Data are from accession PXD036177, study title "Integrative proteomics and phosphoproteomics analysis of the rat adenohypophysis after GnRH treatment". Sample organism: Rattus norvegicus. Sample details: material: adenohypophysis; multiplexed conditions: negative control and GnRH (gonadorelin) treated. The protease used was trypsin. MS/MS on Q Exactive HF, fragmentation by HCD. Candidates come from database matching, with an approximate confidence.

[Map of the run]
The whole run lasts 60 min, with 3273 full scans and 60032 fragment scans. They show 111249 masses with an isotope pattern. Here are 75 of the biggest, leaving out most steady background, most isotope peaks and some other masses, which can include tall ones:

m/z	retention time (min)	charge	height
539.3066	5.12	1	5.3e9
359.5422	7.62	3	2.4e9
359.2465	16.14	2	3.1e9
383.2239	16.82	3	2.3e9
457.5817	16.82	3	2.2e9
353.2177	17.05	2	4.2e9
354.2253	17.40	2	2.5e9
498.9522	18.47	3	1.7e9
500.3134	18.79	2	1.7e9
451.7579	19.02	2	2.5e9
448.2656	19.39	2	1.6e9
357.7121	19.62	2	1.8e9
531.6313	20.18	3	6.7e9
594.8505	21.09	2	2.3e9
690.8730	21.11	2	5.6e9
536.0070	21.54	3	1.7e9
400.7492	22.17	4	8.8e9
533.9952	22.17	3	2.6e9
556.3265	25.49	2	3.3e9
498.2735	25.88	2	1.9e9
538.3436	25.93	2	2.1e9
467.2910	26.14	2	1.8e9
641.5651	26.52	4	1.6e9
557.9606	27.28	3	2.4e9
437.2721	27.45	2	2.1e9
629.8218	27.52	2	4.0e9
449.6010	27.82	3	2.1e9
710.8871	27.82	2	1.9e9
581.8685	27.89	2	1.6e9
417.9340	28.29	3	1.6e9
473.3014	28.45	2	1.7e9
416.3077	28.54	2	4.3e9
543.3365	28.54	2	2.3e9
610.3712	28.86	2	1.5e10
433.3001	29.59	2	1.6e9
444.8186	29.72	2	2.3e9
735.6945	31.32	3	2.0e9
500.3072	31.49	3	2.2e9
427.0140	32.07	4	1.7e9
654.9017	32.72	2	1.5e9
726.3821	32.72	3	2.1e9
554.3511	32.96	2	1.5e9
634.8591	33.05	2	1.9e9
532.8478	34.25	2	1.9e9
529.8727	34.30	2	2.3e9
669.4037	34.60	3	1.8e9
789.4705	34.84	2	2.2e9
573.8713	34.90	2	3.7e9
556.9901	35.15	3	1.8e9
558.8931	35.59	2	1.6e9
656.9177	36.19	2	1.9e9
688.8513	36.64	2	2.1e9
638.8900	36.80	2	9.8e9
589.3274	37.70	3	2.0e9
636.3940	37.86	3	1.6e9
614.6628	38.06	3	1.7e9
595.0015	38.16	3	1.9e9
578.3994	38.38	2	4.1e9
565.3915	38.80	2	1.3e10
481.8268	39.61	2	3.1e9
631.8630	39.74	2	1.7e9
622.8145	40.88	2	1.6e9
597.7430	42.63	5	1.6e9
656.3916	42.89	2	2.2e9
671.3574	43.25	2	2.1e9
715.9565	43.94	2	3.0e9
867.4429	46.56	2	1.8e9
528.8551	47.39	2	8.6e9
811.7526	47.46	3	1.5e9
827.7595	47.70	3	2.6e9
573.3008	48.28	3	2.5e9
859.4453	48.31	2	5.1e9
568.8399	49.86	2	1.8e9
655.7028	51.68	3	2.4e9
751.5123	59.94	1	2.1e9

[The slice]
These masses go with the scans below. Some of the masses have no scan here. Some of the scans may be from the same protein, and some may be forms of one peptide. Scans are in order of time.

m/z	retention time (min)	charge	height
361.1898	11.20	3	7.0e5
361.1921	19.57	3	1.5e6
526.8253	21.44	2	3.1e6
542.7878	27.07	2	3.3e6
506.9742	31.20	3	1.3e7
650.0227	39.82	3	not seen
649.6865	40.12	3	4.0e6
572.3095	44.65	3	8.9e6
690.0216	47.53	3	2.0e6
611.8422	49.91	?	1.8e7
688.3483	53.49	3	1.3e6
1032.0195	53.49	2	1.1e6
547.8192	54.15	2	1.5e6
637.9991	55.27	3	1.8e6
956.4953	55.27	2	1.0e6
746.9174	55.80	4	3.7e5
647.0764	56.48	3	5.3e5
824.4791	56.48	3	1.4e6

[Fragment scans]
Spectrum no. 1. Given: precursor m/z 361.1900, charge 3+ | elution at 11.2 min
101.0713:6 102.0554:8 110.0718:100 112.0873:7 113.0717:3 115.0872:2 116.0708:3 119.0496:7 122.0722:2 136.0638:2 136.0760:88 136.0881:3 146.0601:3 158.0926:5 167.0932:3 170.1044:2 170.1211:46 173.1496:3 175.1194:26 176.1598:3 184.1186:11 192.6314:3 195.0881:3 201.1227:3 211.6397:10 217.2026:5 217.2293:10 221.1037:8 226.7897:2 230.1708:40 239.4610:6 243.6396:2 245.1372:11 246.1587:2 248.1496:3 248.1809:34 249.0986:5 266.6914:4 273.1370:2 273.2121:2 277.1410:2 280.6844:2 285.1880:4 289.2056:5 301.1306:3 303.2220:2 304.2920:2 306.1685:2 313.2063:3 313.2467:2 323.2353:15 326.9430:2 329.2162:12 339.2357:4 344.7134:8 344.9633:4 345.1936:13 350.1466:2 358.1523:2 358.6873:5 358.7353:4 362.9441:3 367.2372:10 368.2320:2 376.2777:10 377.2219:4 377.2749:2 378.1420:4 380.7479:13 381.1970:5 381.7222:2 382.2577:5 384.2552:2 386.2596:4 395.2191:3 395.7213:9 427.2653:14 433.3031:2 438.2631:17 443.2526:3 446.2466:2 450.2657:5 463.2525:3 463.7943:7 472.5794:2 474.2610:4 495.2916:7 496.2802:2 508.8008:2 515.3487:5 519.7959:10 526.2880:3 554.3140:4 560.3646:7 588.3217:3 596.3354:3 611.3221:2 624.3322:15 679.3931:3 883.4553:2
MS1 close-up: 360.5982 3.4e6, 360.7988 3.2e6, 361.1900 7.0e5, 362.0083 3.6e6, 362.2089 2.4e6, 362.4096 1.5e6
Top candidate: none found

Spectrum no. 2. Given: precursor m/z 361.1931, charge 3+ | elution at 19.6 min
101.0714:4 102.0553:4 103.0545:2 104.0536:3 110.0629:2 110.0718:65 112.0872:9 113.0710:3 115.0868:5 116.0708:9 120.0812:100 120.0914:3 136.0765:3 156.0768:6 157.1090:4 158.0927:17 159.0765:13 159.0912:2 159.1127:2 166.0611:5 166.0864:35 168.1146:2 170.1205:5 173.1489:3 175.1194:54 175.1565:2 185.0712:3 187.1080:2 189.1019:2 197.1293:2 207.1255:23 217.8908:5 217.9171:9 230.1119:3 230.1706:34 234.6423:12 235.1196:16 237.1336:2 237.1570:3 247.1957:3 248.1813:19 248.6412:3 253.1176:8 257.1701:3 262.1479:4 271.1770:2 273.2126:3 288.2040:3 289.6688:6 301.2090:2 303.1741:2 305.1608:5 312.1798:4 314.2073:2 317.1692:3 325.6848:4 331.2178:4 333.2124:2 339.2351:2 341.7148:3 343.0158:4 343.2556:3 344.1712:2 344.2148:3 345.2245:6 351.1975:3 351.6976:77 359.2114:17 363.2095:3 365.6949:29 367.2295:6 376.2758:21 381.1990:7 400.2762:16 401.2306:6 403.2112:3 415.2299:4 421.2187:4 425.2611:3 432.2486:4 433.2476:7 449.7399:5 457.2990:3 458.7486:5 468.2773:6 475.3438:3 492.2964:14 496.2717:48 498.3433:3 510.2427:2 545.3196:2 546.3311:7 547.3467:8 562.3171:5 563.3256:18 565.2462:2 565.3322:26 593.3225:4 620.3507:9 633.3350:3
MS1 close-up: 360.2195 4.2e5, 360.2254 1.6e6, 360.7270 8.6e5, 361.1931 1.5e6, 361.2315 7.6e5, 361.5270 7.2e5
Top candidate: (tmt)-EHPHVSF (high, 95%)
Source protein: Glutaredoxin-3 (Glrx3, Q9JLZ1)
Fragment annotation: 102.0553: imm(E), 110.0718: imm(H), 120.0812: imm(F), 166.0864: y1, 230.1706: whole tag, 248.6412: b2^2, 253.1176: y2, 331.2178: a1, 359.2114: b1, 365.6949: b4^2, 415.2299: b5^2, 421.2187: internal-PHVS, 449.7399: b6-18^2, 458.7486: b6^2, 468.2773: a2, 496.2717: b2, 565.3322: a3, 593.3225: b3

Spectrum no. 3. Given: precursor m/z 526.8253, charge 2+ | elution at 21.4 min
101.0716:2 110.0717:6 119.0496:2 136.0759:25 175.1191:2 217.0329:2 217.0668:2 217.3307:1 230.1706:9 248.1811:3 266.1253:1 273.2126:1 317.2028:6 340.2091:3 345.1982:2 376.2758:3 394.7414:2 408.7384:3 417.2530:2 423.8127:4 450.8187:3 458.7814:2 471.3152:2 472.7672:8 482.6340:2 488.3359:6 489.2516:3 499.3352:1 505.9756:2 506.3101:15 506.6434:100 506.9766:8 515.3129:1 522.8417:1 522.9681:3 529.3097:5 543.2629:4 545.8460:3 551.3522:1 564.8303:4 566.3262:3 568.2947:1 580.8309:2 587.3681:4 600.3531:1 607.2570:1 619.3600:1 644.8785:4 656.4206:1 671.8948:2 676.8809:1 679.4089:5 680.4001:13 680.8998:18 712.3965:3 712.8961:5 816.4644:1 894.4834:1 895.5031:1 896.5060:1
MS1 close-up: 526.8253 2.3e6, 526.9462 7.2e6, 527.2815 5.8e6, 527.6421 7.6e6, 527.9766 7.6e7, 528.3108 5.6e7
Top candidate: unknown

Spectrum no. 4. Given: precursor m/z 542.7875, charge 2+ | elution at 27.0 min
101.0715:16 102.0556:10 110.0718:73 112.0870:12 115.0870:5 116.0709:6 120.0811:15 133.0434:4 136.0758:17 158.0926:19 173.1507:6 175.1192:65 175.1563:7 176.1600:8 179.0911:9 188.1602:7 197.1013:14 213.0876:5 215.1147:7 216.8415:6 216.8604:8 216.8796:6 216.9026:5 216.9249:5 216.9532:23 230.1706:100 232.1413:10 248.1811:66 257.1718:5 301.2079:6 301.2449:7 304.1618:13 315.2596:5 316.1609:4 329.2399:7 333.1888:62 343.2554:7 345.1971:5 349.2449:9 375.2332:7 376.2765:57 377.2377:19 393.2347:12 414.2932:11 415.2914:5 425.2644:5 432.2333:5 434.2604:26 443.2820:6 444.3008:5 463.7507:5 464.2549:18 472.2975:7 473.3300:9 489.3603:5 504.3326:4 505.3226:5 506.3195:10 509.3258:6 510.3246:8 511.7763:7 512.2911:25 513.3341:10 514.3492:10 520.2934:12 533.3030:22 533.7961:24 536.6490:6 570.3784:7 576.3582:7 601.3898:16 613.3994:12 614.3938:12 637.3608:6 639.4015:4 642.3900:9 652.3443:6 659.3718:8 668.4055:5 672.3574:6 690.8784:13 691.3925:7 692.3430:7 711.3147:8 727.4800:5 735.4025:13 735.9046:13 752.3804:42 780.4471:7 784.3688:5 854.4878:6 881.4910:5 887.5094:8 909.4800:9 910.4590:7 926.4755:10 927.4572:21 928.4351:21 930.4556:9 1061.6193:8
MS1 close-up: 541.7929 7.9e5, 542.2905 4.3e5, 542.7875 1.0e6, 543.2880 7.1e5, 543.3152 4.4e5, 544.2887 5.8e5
Top candidate: (tmt)-YLMDTGR (very high, 99%)
Source protein: EH domain binding protein 1 (Ehbp1, F1LVX2)
Fragment annotation: 112.0870: imm(R-17), 136.0758: imm(Y), 158.0926: y1-17, 175.1192: y1, 215.1147: y2-17, 230.1706: whole tag, 232.1413: y2, 316.1609: y3-17, 333.1888: y3, 393.2347: b1, 506.3195: b2, 637.3608: b3, 692.3430: y6, 752.3804: b4, 910.4590: b6

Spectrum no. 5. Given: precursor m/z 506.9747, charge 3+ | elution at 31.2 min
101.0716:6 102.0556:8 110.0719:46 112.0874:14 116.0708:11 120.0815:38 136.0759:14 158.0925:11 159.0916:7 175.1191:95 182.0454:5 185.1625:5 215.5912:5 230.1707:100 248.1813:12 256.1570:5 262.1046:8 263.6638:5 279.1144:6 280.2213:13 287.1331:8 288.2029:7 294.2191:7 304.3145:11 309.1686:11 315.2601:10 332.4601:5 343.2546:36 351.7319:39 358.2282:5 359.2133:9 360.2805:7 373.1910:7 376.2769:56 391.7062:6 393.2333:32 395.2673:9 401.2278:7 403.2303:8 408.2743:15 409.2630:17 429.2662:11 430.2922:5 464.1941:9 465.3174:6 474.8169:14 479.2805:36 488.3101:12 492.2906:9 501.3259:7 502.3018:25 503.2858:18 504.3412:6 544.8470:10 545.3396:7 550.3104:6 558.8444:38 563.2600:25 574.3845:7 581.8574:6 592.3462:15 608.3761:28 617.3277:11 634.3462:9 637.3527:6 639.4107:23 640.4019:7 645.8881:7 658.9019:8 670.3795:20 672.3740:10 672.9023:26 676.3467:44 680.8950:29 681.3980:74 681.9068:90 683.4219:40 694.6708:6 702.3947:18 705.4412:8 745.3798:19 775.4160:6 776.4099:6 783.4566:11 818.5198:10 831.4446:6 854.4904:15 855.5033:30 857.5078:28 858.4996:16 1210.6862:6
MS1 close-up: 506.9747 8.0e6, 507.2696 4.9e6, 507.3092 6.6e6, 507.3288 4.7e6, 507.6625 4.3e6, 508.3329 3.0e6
Top candidate: (tmt)-K(tmt)TEWLVER (very high, 99%)
Source protein: Mitochondrial intermediate peptidase (Mipep, Q01992)
Fragment annotation: 102.0556: imm(E), 112.0874: imm(R-17), 158.0925: y1-17, 159.0916: imm(W), 175.1191: y1, 230.1707: whole tag, 287.1331: y2-17, 294.2191: b1^2, 403.2303: y3, 409.2630: b3^2, 502.3018: b4^2, 558.8444: b5^2, 608.3761: b6^2, 672.9023: b7^2, 702.3947: y5, 831.4446: y6
Another precursor seems to contribute: (tmt)-IC(cam)NQVLVC(cam)ER, charge 3, m/z 507.27; its peaks: 464.1941: y3, 503.2858: b2, 563.2600: y4, 617.3277: b3, 676.3467: y5, 775.4160: y6

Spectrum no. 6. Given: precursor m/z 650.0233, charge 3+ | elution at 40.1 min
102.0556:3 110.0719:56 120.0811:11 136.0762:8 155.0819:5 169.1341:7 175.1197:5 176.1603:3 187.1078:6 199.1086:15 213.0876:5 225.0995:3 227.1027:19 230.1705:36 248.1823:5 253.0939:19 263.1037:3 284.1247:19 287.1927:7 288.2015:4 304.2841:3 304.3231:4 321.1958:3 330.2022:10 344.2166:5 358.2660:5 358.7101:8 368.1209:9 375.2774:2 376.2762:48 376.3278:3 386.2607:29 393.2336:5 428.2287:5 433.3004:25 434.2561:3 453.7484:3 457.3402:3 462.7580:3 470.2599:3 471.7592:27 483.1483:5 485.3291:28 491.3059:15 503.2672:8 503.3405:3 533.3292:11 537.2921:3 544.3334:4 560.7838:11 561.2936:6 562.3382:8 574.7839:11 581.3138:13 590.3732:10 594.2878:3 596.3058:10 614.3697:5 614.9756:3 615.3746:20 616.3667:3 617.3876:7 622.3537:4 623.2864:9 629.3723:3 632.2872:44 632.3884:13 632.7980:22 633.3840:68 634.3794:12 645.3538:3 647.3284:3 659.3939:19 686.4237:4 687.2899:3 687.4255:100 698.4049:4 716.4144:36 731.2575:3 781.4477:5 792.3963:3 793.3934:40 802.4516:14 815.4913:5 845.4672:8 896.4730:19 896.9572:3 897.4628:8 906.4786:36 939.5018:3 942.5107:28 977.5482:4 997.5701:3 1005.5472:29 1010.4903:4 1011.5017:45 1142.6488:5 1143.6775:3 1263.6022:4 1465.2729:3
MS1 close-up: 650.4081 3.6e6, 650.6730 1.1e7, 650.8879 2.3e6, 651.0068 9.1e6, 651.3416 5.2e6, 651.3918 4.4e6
Top candidate: (tmt)-YSTPDLVPEGPEGK(tmt) picked at isotope +1 (very high, 99%)
Source protein: Chromodomain-helicase-DNA-binding protein 5 (Chd5, D3ZD32)
Fragment annotation: 102.0556: imm(E), 136.0762: imm(Y), 230.1705: whole tag, 284.1247: internal-PEG, 321.1958: y4-18^2, 330.2022: y4^2, 358.2660: y1-18, 358.7101: y5^2, 376.2762: y1, 393.2336: b1, 433.3004: y2, 462.7580: y7-18^2, 471.7592: y7^2, 544.3334: y3-18, 562.3382: y3, 581.3138: b3, 659.3939: y4, 698.4049: y5-18, 716.4144: y5, 793.3934: b5, 906.4786: b6, 942.5107: y7, 977.5482: a7, 1005.5472: b7

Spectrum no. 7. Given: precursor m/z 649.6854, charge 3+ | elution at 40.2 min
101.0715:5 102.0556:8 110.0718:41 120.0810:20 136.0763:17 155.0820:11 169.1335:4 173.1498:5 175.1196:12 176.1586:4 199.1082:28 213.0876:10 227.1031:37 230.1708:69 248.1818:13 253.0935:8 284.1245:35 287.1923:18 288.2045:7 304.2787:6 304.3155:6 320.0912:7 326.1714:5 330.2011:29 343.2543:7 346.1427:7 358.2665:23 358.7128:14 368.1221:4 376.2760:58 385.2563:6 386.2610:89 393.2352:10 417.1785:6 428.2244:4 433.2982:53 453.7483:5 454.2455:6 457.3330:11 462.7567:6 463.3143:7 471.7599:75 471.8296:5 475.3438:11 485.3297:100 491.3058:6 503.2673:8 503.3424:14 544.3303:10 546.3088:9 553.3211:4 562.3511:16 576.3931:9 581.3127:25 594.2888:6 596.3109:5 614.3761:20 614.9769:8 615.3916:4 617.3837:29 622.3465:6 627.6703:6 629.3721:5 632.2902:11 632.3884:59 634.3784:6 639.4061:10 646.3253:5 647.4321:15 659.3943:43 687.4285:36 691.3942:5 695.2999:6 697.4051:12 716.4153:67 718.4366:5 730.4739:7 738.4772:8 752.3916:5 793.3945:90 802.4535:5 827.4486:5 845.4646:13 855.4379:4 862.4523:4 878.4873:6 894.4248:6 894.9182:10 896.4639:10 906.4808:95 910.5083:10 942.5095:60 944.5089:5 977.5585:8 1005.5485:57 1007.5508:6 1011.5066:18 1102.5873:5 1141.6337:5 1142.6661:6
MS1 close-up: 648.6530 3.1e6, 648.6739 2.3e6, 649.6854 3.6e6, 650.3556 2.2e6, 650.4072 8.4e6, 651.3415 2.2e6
Top candidate: (tmt)-YSTPDLVPEGPEGK(tmt) (high, 90%)
Source protein: Chromodomain-helicase-DNA-binding protein 5 (Chd5, D3ZD32)
Fragment annotation: 102.0556: imm(E), 136.0763: imm(Y), 155.0820: internal-GP, 199.1082: internal-TP, 213.0876: internal-PD, 227.1031: internal-PE, 230.1708: whole tag, 284.1245: internal-PEG, 326.1714: internal-PDL, 330.2011: y4^2, 358.2665: y1-18, 358.7128: y5^2, 376.2760: y1, 393.2352: b1, 433.2982: y2, 462.7567: y7-18^2, 471.7599: y7^2, 544.3303: y3-18, 553.3211: a3, 581.3127: b3, 659.3943: y4, 716.4153: y5, 793.3945: b5, 827.4486: y6-18, 845.4646: y6, 878.4873: a6, 906.4808: b6, 942.5095: y7, 977.5585: a7, 1005.5485: b7

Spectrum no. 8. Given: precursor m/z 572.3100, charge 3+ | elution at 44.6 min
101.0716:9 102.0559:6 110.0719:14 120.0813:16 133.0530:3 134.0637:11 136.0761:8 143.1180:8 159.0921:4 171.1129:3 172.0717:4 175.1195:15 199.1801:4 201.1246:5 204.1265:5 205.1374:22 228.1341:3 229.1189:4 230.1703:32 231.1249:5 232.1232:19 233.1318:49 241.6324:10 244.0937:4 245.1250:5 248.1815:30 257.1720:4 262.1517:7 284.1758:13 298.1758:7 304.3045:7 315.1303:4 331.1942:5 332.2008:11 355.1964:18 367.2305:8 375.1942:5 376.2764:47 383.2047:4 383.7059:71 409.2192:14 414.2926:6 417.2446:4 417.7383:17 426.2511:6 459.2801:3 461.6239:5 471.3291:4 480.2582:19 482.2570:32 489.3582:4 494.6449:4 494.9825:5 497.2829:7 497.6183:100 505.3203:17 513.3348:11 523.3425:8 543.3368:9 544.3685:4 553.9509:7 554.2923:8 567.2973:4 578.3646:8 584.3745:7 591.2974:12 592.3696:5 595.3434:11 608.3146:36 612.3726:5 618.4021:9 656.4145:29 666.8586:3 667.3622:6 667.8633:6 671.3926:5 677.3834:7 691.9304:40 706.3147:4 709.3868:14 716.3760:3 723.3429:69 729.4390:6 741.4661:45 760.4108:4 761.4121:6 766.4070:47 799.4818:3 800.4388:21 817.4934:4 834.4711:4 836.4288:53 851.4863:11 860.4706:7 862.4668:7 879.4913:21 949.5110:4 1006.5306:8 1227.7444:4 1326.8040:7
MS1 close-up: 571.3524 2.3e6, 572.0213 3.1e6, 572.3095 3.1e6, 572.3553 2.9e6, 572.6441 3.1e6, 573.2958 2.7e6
Top candidate: (tmt)-HDLNGLIDQAFSR (very high, 99%)
Source protein: Threonine synthase-like 2 (Thnsl2, Q5M7T9)
Fragment annotation: 101.0716: imm(Q), 110.0719: imm(H), 120.0813: imm(F), 143.1180: internal-GL-28, 171.1129: internal-GL, 172.0717: internal-NG, 175.1195: y1, 201.1246: internal-DL-28, 228.1341: internal-LN, 229.1189: internal-DL, 230.1703: whole tag, 241.6324: b2^2, 244.0937: internal-DQ, 245.1250: y2-17, 262.1517: y2, 298.1758: b3^2, 315.1303: internal-DQA, 355.1964: b4^2, 367.2305: b1, 375.1942: b5-17^2, 383.7059: b5^2, 409.2192: y3, 480.2582: y4, 482.2570: b2, 595.3434: b3, 608.3146: y5, 706.3147: y6-17, 709.3868: b4, 723.3429: y6, 766.4070: b5, 836.4288: y7, 862.4668: b6-17, 879.4913: b6, 949.5110: y8, 1006.5306: y9

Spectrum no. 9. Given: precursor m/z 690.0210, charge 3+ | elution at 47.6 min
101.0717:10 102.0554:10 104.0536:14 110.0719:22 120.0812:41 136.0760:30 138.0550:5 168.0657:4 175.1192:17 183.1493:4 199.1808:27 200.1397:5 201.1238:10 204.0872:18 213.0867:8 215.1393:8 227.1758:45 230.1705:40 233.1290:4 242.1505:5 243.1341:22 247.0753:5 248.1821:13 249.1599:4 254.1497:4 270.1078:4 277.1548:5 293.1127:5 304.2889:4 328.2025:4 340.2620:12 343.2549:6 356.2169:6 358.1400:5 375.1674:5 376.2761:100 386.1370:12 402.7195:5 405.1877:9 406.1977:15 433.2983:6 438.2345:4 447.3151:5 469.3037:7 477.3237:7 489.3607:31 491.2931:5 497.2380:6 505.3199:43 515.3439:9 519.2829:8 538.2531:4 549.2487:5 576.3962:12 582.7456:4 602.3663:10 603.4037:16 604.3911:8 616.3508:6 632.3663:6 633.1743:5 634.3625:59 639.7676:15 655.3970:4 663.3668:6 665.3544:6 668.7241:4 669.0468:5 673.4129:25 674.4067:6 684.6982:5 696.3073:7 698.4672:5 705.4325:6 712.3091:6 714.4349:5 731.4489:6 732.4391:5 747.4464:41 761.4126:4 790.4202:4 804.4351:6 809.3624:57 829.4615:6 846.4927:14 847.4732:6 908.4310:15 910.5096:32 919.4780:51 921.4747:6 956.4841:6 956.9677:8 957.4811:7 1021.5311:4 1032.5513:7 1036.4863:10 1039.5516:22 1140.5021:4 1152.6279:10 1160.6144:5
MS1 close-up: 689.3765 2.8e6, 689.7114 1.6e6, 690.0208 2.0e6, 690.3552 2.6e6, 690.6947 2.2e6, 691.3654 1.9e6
Top candidate: (tmt)-TLASAMDIQVPYNMER (very high, 98%)
Source protein: Threonine synthase-like 2 (Thnsl2, Q5M7T9)
Fragment annotation: 101.0717: imm(Q), 102.0554: imm(E), 104.0536: imm(M), 136.0760: imm(Y), 175.1192: y1, 230.1705: whole tag, 375.1674: internal-PYN, 405.1877: y6^2, 515.3439: b3, 549.2487: y4, 602.3663: b4, 655.3970: b5-18, 673.4129: b5, 712.3091: y5, 804.4351: b6, 809.3624: y6, 908.4310: y7, 919.4780: b7, 1032.5513: b8, 1036.4863: y8, 1160.6144: b9

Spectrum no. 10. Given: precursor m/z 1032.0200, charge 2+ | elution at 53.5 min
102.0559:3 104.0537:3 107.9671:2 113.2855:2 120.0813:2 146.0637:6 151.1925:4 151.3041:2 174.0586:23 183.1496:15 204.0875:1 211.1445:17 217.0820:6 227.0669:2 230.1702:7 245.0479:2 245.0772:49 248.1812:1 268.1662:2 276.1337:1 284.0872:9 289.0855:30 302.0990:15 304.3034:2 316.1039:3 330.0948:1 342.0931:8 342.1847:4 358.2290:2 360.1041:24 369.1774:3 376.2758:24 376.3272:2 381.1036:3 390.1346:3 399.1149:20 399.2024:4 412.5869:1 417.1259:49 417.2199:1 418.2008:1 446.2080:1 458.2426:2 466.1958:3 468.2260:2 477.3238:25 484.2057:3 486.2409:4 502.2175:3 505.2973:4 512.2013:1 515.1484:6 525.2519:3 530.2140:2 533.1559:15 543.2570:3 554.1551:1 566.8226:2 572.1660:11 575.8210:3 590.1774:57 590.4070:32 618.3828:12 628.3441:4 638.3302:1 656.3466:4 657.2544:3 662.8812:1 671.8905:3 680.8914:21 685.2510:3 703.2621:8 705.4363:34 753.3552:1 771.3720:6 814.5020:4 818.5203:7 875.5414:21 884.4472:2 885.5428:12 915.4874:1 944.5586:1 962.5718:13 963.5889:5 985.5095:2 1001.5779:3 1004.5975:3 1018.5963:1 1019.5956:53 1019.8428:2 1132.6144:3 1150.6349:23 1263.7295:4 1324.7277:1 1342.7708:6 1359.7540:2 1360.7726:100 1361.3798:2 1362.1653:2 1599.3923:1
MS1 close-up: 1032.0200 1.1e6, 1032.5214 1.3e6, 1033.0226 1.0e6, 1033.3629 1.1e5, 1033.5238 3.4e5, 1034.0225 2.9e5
Top candidate: (ac)-MDEDGLPLMGSGIDLTK(tmt) (very high, 99%)
Source protein: WASH complex subunit 3 (Washc3, D3ZKX1)
Fragment annotation: 102.0559: imm(E), 104.0537: imm(M), 146.0637: a1, 174.0586: b1, 183.1496: internal-LP-28, 211.1445: internal-LP, 217.0820: internal-DE-28, 227.0669: internal-DE-18, 230.1702: whole tag, 245.0772: internal-DE, 268.1662: internal-GLP, 284.0872: internal-EDG-18, 289.0855: b2, 302.0990: internal-EDG, 342.0931: internal-DED-18, 342.1847: internal-PLM, 360.1041: internal-DED, 376.2758: y1, 390.1346: a3, 417.1259: internal-DEDG, 477.3238: y2, 486.2409: internal-PLMGS, 515.1484: b4-18, 533.1559: b4, 543.2570: internal-PLMGSG, 572.1660: b5-18, 575.8210: y9^2, 590.1774: b5, 590.4070: y3, 671.8905: y11-18^2, 680.8914: y11^2, 685.2510: b6-18, 703.2621: b6, 705.4363: y4, 818.5203: y5, 875.5414: y6, 944.5586: y7-18, 962.5718: y7, 1001.5779: y8-18, 1019.5956: y8, 1150.6349: y9, 1263.7295: y10, 1342.7708: y11-18, 1360.7726: y11

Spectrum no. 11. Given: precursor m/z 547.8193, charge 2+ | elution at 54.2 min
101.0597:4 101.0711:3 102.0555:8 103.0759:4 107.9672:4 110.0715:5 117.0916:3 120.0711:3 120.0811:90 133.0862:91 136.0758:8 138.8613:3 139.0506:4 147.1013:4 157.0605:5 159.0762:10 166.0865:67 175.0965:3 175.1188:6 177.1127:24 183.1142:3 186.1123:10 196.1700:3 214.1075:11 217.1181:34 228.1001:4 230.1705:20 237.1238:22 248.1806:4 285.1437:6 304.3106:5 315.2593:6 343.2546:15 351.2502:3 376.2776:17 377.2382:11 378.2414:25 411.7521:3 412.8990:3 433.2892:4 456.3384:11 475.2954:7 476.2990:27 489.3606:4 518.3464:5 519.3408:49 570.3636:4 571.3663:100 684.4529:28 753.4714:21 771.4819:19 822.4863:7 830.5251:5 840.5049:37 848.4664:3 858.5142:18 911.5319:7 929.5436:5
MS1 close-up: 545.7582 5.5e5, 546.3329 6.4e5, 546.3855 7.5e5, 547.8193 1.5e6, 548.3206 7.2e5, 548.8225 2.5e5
Top candidate: (tmt)-ILDLSSAF (very high, 99%)
Source protein: Mitochondrial intermediate peptidase (Mipep, Q01992)
Fragment annotation: 120.0811: imm(F), 159.0762: internal-SA, 166.0865: y1, 230.1705: whole tag, 237.1238: y2, 315.2593: a1, 343.2546: b1, 456.3384: b2, 571.3663: b3, 684.4529: b4, 753.4714: b5-18, 771.4819: b5, 830.5251: a6, 840.5049: b6-18, 858.5142: b6, 929.5436: b7

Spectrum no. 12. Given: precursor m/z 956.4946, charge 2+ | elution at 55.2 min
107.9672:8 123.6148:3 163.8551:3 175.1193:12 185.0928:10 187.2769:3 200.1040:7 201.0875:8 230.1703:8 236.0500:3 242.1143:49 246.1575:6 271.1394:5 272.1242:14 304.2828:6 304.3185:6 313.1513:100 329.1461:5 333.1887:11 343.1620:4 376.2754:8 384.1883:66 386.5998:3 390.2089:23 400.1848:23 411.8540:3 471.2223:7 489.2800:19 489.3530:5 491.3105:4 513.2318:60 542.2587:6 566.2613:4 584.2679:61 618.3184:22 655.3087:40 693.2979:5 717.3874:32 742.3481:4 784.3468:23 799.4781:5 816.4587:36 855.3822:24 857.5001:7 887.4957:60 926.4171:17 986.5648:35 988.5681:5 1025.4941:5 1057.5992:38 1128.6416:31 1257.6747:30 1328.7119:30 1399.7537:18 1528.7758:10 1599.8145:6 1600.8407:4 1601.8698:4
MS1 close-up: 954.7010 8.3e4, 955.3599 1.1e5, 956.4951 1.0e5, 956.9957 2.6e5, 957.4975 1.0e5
Top candidate: (ac)-AAGAAEAAEAAVAVVEVGSAR (very high, 99%)
Source protein: Glutaredoxin-3 (Glrx3, Q9JLZ1)
Fragment annotation: 175.1193: y1, 185.0928: b2, 200.1040: internal-AGA, 201.0875: internal-AE, 242.1143: b3, 246.1575: y2, 271.1394: internal-AGAA, 272.1242: internal-AAE, 313.1513: b4, 329.1461: internal-GAAE, 333.1887: y3, 343.1620: internal-AAEA, 384.1883: b5, 390.2089: y4, 489.2800: y5, 513.2318: b6, 566.2613: b7-18, 584.2679: b7, 618.3184: y6, 655.3087: b8, 717.3874: y7, 784.3468: b9, 816.4587: y8, 855.3822: b10, 887.4957: y9, 926.4171: b11, 986.5648: y10, 1025.4941: b12, 1057.5992: y11, 1128.6416: y12, 1257.6747: y13, 1328.7119: y14, 1399.7537: y15, 1528.7758: y16, 1599.8145: y17

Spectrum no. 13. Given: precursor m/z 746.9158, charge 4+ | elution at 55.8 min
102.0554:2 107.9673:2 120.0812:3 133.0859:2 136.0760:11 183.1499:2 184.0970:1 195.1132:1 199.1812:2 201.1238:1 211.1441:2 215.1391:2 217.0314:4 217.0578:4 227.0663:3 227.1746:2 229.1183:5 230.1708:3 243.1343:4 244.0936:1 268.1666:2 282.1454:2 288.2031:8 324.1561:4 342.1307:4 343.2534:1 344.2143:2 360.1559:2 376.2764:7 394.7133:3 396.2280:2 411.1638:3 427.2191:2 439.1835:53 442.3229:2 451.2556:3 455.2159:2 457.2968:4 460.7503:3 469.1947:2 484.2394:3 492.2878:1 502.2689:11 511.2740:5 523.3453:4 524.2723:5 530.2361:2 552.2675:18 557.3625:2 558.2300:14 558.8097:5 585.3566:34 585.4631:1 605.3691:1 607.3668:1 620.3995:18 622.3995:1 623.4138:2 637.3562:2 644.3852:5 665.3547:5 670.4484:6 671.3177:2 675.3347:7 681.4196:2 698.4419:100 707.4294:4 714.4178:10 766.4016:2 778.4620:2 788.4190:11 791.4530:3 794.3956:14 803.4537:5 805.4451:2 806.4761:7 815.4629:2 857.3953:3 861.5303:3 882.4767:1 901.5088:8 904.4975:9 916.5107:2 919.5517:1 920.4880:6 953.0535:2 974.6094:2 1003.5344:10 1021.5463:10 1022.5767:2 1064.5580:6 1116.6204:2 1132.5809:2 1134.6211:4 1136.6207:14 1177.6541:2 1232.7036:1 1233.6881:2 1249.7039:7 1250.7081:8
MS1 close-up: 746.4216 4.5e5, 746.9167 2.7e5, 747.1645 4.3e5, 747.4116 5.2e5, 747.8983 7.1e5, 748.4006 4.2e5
Top candidate: (tmt)-EGMQLIYLPPSPLLAESTTPITDIR (high, 90%)
Source protein: Nardilysin (Nrdc, P47245)
Fragment annotation: 102.0554: imm(E), 136.0760: imm(Y), 230.1708: whole tag, 288.2031: y2, 502.2689: y9^2, 675.3347: b4, 714.4178: y6, 788.4190: b5, 815.4629: y7, 901.5088: b6, 904.4975: y17^2, 916.5107: y8, 1003.5344: y9, 1064.5580: b7, 1132.5809: y10, 1177.6541: b8

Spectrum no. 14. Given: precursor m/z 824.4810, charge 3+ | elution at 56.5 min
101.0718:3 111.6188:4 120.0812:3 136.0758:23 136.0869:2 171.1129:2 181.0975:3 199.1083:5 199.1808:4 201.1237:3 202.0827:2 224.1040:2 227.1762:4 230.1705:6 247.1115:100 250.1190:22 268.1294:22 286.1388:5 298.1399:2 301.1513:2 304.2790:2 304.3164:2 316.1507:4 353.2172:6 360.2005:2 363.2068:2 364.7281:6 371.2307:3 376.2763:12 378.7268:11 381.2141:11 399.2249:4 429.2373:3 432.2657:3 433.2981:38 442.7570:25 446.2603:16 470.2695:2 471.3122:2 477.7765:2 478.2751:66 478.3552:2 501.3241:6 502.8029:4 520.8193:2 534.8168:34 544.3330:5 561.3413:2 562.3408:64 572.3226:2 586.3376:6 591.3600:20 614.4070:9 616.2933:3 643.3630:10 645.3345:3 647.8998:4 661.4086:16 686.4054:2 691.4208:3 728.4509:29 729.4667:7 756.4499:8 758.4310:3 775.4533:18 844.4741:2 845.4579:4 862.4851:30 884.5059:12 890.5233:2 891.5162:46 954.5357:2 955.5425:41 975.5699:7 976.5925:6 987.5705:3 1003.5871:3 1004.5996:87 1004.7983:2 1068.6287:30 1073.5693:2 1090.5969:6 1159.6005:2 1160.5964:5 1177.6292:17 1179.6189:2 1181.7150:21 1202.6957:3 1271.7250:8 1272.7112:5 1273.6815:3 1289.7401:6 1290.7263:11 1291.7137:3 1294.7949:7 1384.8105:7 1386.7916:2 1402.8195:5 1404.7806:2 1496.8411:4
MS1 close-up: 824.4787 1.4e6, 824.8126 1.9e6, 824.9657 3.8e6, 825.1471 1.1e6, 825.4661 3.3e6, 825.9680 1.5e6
Top candidate: (tmt)-LQN(deam)GLQALLISDLSNVEGK(tmt) (very high, 99%)
Source protein: Nardilysin (Nrdc, P47245)
Fragment annotation: 101.0718: imm(Q), 230.1705: whole tag, 286.1388: internal-N(deam)GL, 298.1399: internal-ISD-18, 301.1513: internal-SNV, 316.1507: internal-ISD, 376.2763: y1, 429.2373: internal-LISD, 433.2981: y2, 471.3122: b2, 544.3330: y3-18, 562.3408: y3, 586.3376: b3, 643.3630: b4, 661.4086: y4, 728.4509: a5, 756.4499: b5, 758.4310: y5-17, 775.4533: y5, 844.4741: y6-18, 845.4579: y6-17, 862.4851: y6, 884.5059: b6, 955.5425: b7, 975.5699: y7, 1068.6287: b8, 1073.5693: y8-17, 1090.5969: y8, 1160.5964: y9-17, 1177.6292: y9, 1181.7150: b9, 1272.7112: y10-18, 1273.6815: y10-17, 1294.7949: b10

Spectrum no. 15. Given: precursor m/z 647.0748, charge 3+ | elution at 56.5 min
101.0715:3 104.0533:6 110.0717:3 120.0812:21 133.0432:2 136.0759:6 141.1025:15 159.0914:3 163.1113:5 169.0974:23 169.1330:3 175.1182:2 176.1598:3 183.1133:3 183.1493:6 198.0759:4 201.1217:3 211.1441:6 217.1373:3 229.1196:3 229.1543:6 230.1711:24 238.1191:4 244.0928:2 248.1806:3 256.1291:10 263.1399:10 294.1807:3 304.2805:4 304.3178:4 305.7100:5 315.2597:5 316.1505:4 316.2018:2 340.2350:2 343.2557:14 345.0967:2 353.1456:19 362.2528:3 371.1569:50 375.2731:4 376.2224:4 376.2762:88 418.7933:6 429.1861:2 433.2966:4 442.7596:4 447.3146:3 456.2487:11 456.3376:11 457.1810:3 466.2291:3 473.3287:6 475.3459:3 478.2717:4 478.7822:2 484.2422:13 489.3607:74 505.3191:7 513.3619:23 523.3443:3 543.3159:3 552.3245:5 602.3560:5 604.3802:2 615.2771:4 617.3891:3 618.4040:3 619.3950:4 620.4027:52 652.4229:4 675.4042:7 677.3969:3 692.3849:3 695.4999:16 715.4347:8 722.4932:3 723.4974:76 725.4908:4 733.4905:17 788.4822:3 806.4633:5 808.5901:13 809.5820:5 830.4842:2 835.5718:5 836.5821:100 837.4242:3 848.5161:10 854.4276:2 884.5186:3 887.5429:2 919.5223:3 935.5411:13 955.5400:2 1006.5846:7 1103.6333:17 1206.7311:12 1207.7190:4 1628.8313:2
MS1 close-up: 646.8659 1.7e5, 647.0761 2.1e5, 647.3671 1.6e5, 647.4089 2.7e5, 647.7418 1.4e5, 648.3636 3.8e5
Top candidate: (tmt)-LLGPLLPASDLMLK(tmt) (very high, 99%)
Source protein: Glucocorticoid-induced transcript 1 protein (Glcci1, A0A0G2JU60)
Fragment annotation: 104.0533: imm(M), 141.1025: internal-PA-28, 169.0974: internal-PA, 183.1493: internal-PL-28, 201.1217: internal-DL-28, 211.1441: internal-PL, 229.1196: internal-DL, 230.1711: whole tag, 238.1191: internal-PAS-18, 256.1291: internal-PAS, 315.2597: a1, 316.1505: internal-SDL, 343.2557: b1, 371.1569: internal-PASD, 376.2762: y1, 456.3376: b2, 484.2422: internal-PASDL, 489.3607: y2, 513.3619: b3, 543.3159: y8-18^2, 552.3245: y8^2, 620.4027: y3, 695.4999: a5, 723.4974: b5, 733.4905: y4, 808.5901: a6, 836.5821: b6, 848.5161: y5, 935.5411: y6, 1006.5846: y7, 1103.6333: y8, 1206.7311: b10

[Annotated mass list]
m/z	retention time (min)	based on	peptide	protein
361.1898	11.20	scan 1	unassigned	-
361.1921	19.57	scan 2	(tmt)-EHPHVSF	Glrx3
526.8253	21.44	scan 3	unassigned	-
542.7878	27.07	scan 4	(tmt)-YLMDTGR	Ehbp1
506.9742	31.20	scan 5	(tmt)-K(tmt)TEWLVER	Mipep
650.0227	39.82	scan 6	(tmt)-YSTPDLVPEGPEGK(tmt) picked at isotope +1	Chd5
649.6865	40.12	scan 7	(tmt)-YSTPDLVPEGPEGK(tmt)	Chd5
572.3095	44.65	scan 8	(tmt)-HDLNGLIDQAFSR	Thnsl2
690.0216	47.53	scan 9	(tmt)-TLASAMDIQVPYNMER	Thnsl2
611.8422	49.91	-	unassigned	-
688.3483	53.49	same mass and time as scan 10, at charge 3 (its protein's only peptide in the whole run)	(ac)-MDEDGLPLMGSGIDLTK(tmt)	Washc3 (rests on one peptide)
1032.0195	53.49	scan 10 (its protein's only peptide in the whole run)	(ac)-MDEDGLPLMGSGIDLTK(tmt)	Washc3 (rests on one peptide)
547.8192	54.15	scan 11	(tmt)-ILDLSSAF	Mipep
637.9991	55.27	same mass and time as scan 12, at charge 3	(ac)-AAGAAEAAEAAVAVVEVGSAR	Glrx3
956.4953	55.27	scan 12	(ac)-AAGAAEAAEAAVAVVEVGSAR	Glrx3
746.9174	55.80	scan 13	(tmt)-EGMQLIYLPPSPLLAESTTPITDIR	Nrdc
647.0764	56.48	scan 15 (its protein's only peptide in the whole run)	(tmt)-LLGPLLPASDLMLK(tmt)	Glcci1 (rests on one peptide)
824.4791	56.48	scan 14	(tmt)-LQN(deam)GLQALLISDLSNVEGK(tmt)	Nrdc

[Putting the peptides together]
- Scans 2 and 12: 2 peptides of Glutaredoxin-3 (Glrx3, Q9JLZ1). These scans cover residues 2-22 and 61-67 of its 337 residues.
- Scans 5 and 11: 2 peptides of Mitochondrial intermediate peptidase (Mipep, Q01992). These scans cover residues 85-92 and 210-217 of its 710 residues.
- Scans 8 and 9: 2 peptides of Threonine synthase-like 2 (Thnsl2, Q5M7T9). These scans cover residues 71-83 and 309-324 of its 485 residues.
- Scans 13 and 14: 2 peptides of Nardilysin (Nrdc, P47245). These scans cover residues 115-133 and 1121-1145 of its 1161 residues.